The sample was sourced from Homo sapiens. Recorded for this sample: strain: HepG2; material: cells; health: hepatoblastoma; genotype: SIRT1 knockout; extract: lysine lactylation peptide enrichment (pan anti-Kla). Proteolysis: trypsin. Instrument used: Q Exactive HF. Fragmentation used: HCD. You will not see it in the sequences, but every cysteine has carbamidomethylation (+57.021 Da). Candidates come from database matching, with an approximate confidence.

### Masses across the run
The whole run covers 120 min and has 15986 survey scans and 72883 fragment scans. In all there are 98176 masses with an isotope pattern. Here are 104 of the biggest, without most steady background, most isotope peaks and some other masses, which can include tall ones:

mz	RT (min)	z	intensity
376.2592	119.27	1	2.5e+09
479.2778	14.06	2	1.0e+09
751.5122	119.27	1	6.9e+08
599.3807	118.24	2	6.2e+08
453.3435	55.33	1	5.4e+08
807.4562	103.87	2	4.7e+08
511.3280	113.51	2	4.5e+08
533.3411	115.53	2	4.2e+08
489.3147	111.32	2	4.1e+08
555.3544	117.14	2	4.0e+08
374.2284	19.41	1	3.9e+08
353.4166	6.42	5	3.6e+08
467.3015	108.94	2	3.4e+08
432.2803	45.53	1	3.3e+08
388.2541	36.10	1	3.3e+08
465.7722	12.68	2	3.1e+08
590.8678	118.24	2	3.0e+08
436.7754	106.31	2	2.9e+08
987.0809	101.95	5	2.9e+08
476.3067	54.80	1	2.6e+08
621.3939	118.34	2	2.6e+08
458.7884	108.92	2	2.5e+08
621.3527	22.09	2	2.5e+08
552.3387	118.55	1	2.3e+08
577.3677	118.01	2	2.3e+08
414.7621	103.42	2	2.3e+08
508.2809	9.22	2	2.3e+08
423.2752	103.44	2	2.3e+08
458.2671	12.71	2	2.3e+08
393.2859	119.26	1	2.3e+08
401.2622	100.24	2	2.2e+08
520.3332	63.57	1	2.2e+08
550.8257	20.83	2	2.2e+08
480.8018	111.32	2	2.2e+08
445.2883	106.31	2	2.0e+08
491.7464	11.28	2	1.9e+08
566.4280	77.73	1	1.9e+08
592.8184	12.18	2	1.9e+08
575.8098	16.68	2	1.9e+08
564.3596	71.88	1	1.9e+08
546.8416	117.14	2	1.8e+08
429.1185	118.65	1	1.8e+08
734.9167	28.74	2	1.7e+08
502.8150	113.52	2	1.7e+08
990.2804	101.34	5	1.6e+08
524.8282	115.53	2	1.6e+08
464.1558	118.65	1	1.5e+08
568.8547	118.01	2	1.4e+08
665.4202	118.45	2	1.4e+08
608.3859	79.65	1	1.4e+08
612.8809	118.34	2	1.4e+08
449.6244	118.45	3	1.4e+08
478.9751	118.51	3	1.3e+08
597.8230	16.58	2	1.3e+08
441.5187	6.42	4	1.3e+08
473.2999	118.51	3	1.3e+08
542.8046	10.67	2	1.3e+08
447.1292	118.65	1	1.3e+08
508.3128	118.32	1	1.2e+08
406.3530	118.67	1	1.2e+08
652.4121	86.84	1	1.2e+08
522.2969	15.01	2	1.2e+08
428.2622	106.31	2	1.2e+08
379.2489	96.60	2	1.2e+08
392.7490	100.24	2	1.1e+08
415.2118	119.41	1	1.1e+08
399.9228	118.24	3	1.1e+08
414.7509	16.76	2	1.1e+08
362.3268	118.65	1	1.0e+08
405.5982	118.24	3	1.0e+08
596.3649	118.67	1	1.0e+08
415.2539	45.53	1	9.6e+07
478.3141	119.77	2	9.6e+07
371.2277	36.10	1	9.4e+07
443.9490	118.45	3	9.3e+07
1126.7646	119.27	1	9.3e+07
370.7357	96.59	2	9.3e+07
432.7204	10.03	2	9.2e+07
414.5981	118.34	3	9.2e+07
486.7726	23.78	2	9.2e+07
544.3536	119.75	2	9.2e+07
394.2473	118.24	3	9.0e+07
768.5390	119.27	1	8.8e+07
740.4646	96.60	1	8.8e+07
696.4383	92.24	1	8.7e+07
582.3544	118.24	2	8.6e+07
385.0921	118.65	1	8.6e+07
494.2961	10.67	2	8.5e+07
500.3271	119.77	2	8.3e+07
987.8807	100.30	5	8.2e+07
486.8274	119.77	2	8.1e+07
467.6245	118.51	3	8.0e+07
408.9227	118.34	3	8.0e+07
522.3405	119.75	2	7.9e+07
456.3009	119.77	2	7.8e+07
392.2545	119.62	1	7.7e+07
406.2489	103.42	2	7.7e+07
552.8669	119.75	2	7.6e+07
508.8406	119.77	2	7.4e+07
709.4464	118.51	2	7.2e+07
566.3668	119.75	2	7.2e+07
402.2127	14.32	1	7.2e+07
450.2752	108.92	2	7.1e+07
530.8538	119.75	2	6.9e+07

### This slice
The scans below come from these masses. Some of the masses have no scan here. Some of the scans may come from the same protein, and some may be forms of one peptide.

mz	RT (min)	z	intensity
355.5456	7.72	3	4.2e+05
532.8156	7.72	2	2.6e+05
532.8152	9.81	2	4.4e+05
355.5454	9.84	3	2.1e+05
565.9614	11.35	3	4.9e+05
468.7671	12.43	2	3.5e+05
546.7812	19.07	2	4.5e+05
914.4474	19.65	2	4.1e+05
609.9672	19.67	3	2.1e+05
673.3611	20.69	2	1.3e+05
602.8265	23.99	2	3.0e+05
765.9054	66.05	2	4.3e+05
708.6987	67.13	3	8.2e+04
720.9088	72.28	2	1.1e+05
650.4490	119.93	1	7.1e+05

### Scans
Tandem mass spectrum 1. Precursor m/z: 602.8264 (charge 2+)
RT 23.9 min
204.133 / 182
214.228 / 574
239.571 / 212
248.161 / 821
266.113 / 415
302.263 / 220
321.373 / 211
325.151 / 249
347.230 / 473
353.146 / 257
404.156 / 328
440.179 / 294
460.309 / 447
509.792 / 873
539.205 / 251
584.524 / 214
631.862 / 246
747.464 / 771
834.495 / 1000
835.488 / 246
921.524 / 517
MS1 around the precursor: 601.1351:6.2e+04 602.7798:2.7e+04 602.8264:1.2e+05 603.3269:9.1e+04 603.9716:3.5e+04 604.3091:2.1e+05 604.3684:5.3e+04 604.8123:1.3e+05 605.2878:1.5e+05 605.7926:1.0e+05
Peak identities:
y2	248.161
b3-H2O	266.113
y3	347.230
b4-H2O	353.146
b5-H2O	440.179
y4	460.309
y9^2	509.792
y6	747.464
y7	834.495
y8	921.524
Top candidate: EGPSSSK[+72.0211]LVTK
How sure: highly likely

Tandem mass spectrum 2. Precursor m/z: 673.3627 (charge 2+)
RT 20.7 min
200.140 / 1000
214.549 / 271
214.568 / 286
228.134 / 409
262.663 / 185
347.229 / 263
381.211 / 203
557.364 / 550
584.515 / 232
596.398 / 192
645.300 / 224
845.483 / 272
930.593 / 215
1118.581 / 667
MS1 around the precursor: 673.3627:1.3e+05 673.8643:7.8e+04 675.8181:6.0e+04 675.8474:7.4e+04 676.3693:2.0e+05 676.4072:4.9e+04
Peak identities:
a2	200.140
b2	228.134
y2	347.229
y4	557.364
y6	845.483
y9	1118.581
Top candidate: NLSDACKPLK[+72.0211]K
How sure: about even

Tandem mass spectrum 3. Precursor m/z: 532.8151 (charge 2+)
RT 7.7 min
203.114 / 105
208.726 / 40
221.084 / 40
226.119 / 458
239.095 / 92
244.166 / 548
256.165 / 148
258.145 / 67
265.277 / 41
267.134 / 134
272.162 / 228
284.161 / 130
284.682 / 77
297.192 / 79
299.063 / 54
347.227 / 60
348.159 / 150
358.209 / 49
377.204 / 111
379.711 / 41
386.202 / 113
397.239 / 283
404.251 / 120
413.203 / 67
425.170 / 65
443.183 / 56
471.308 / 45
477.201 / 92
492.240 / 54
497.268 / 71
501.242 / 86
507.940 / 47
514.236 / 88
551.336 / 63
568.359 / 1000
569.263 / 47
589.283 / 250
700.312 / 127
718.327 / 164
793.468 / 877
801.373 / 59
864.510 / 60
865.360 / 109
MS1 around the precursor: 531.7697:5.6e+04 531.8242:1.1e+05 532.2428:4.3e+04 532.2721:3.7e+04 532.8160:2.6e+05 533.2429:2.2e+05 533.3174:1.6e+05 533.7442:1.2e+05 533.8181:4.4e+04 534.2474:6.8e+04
Peak identities:
PQ internal	226.119
a2	244.166
b2	272.162
y5^2	284.682
PAK internal	297.192
b7^2	397.239
y4	471.308
b4	497.268
y5-NH3	551.336
y5	568.359
b7	793.468
y8	864.510
Top candidate: K[+72.0211]APQPAKPR
How sure: highly likely

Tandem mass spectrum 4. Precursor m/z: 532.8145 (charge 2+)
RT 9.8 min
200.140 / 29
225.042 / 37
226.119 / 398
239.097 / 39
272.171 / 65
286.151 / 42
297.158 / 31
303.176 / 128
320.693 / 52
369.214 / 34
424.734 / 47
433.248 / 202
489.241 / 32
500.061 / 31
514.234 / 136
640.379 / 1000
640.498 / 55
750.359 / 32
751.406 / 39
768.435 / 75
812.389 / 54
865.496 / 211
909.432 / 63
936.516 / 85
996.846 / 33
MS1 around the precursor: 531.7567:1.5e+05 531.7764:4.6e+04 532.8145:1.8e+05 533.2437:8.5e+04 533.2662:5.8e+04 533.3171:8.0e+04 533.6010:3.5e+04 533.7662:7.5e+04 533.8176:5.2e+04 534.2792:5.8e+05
Peak identities:
b2	200.140
PQ internal	226.119
y2	272.171
APQ internal	297.158
y5^2	320.693
PAK[+72.0211] internal	369.214
y7-NH3^2	424.734
y7^2	433.248
y5	640.379
y6-NH3	751.406
y6	768.435
y7	865.496
y8	936.516
Top candidate: KAPQPAK[+72.0211]PR
How sure: highly likely

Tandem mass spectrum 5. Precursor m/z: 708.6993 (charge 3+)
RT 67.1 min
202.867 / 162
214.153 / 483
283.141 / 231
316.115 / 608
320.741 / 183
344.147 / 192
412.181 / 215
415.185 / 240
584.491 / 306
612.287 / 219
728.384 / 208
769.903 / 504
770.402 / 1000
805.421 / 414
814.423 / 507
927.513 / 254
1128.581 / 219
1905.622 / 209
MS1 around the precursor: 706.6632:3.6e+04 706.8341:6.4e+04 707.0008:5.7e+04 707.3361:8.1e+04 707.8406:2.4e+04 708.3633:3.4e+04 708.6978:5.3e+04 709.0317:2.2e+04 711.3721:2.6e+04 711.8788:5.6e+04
Peak identities:
PGQ internal	283.141
b3	316.115
DEV internal	344.147
b4	415.185
y14^2	769.903
y14^2 isotope	770.402
y15^2	805.421
y8	814.423
y9	927.513
Top candidate: ADEVVAPGQEK[+72.0211]ISSLSGAHR with an M+1 precursor
How sure: about even

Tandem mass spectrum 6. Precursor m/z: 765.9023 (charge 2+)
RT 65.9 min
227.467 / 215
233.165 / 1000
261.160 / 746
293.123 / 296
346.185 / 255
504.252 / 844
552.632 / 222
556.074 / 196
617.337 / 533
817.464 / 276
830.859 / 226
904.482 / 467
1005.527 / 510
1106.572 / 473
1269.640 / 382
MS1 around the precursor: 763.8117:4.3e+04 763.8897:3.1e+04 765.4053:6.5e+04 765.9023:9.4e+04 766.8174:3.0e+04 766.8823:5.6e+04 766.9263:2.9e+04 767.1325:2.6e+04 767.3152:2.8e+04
Peak identities:
a2	233.165
b2	261.160
y3	346.185
y5	504.252
y6	617.337
y7	817.464
y8	904.482
y9	1005.527
y10	1106.572
y11	1269.640
Top candidate: LFYTTSK[+72.0211]LGTGNR with an M+1 precursor
How sure: highly likely

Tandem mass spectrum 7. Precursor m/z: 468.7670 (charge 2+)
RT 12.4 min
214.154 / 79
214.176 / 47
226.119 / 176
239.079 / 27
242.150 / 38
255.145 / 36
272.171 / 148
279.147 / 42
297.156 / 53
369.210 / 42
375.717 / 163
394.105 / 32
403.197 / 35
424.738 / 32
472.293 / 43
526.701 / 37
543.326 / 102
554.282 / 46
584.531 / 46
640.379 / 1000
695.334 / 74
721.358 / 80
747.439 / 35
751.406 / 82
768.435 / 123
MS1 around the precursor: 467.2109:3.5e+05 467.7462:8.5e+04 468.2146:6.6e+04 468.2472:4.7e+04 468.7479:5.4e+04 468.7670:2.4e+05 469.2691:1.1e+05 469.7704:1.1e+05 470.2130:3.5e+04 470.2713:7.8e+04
Relative to scan 4, the neutral mass is about 128.09 Da lighter. Recurring here: scan 4's y2, y5 and y6.
Peak identities:
PQ internal	226.119
y2-NH3	255.145
y2	272.171
b3-H2O	279.147
b3	297.156
y7-NH3^2	424.738
y3	472.293
y4	543.326
y5	640.379
y6-NH3	751.406
y6	768.435
Top candidate: APQPAK[+72.0211]PR
How sure: highly likely

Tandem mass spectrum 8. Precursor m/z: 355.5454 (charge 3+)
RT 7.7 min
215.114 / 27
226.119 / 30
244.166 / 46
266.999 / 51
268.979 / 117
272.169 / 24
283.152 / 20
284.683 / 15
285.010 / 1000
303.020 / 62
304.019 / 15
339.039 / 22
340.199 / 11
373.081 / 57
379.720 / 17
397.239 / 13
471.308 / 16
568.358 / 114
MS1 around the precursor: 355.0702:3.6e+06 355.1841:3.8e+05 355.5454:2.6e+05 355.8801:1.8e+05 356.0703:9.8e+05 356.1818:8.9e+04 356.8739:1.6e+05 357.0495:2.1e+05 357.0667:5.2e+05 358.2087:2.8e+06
Peak identities:
a2	244.166
y2	272.169
y5^2	284.683
y6-NH3^2	340.199
b7^2	397.239
y4	471.308
y5	568.358
Top candidate: K[+72.0211]APQPAKPR
How sure: about even

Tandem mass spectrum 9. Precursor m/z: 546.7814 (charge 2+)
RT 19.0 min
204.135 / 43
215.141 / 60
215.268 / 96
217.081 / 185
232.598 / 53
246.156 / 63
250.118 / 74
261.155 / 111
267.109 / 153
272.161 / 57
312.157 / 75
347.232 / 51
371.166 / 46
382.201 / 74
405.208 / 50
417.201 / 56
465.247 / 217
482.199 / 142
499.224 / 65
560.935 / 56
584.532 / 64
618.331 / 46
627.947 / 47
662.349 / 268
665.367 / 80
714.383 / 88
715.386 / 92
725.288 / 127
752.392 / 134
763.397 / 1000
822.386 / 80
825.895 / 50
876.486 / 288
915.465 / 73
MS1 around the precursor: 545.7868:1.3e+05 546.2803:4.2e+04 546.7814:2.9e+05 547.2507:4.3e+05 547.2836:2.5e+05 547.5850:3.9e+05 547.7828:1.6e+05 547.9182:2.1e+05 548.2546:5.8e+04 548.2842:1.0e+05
Peak identities:
TI internal	215.141
b2	217.081
y2	246.156
b3-H2O	312.157
y6^2	382.201
TDK[+72.0211] internal	417.201
y5	662.349
y6	763.397
y7	876.486
Top candidate: DTITDK[+72.0211]TAR
How sure: highly likely

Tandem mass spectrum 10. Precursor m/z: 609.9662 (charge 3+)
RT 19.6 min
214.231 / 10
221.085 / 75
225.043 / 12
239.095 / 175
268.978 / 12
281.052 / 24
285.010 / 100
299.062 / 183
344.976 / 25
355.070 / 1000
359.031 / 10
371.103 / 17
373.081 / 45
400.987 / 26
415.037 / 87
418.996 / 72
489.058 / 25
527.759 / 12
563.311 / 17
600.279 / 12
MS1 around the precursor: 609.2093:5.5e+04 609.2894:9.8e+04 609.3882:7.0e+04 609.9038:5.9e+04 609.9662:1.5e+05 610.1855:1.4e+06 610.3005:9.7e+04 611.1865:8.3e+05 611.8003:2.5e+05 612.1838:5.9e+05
Peak identities:
y4	563.311
Top candidate: QNPQSPPQDSSVTSK[+72.0211]R
How sure: less likely

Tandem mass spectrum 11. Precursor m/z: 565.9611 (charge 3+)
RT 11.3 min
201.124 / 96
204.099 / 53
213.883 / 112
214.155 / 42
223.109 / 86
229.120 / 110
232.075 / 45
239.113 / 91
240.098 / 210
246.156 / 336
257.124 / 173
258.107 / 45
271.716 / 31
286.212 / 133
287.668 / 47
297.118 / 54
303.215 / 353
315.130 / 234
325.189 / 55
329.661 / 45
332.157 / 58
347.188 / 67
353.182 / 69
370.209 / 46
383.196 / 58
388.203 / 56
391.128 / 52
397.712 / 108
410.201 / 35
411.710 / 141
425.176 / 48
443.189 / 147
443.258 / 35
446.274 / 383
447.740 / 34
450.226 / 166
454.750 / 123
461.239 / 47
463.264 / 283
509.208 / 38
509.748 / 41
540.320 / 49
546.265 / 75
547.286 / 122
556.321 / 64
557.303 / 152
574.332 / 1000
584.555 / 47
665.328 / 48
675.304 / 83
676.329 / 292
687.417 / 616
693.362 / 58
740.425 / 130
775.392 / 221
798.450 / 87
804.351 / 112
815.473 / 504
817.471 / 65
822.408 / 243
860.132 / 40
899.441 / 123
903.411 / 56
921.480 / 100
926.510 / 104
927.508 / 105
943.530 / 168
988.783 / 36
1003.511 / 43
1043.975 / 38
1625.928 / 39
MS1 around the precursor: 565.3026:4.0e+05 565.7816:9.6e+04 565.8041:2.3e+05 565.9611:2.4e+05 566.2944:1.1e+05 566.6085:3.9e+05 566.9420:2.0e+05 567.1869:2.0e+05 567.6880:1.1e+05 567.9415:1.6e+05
Peak identities:
a2	286.212
y2	303.215
y5-H2O^2	329.661
b5^2	347.188
y6^2	388.203
b6^2	411.710
b7^2	461.239
NHQE internal	509.208
y4	547.286
y5	676.329
b5	693.362
y6	775.392
b6	822.408
b7	921.480
y8	1003.511
Top candidate: K[+72.0211]LNHQEVVEEDKR
How sure: highly likely

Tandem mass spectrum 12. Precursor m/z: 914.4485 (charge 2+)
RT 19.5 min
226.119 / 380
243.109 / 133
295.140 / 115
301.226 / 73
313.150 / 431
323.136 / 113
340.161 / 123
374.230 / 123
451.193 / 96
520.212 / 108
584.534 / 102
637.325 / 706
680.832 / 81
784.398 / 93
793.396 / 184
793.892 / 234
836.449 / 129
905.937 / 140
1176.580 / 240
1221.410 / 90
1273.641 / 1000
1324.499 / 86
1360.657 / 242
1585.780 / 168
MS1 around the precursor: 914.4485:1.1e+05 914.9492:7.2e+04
Peak identities:
PQ internal	226.119
b2	243.109
PQS-H2O internal	295.140
PQS internal	313.150
b3-NH3	323.136
b3	340.161
b4-NH3	451.193
y11^2	637.325
y12^2	680.832
y14-H2O^2	784.398
y14^2	793.396
y14^2 isotope	793.892
y7	836.449
p-NH3^2	905.937
y10	1176.580
y11	1273.641
y12	1360.657
y14	1585.780
Top candidate: QNPQSPPQDSSVTSK[+72.0211]R
How sure: less likely

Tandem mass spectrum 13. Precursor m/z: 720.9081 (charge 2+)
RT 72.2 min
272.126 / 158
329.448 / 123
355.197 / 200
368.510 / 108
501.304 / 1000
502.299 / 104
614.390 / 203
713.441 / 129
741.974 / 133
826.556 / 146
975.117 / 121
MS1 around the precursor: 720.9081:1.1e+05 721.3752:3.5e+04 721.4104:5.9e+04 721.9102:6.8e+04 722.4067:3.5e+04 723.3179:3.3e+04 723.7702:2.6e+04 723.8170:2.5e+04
Peak identities:
b3	272.126
PGK[+72.0211] internal	355.197
y4	501.304
y5	614.390
y7	826.556
Top candidate: GVDASNALVLPGK[+72.0211]K
How sure: less likely

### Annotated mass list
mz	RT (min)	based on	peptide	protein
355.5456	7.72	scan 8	K[+72.0211]APQPAKPR (only a guess)	HDAC6, if the peptide is right
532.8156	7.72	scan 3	K[+72.0211]APQPAKPR	HDAC6
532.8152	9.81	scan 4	KAPQPAK[+72.0211]PR	HDAC6
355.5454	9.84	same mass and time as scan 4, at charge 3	KAPQPAK[+72.0211]PR	HDAC6
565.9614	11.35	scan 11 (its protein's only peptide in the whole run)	K[+72.0211]LNHQEVVEEDKR	SYF2 (rests on one peptide)
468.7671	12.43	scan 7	APQPAK[+72.0211]PR	HDAC6
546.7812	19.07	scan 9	DTITDK[+72.0211]TAR	NSD2
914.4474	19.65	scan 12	QNPQSPPQDSSVTSK[+72.0211]R (only a guess)	HDAC6, if the peptide is right
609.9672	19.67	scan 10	QNPQSPPQDSSVTSK[+72.0211]R (only a guess)	HDAC6, if the peptide is right
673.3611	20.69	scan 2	NLSDACKPLK[+72.0211]K (only a guess)	NSD2, if the peptide is right
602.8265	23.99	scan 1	EGPSSSK[+72.0211]LVTK	HDAC6
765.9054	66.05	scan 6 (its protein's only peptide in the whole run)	LFYTTSK[+72.0211]LGTGNR with an M+1 precursor	DHX37 (rests on one peptide)
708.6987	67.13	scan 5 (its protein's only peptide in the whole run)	ADEVVAPGQEK[+72.0211]ISSLSGAHR with an M+1 precursor (only a guess)	DHX37, if the peptide is right (rests on one peptide)
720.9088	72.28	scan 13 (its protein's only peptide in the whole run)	GVDASNALVLPGK[+72.0211]K (only a guess)	DHX37, if the peptide is right (rests on one peptide)
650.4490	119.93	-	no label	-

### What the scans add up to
- Scans 1, 3, 4 and 7: 3 peptides of Protein deacetylase HDAC6 (HDAC6, Q9UBN7). These scans cover residues 843-862 of its 1215 residues. Scans 8, 10 and 12 may belong here too.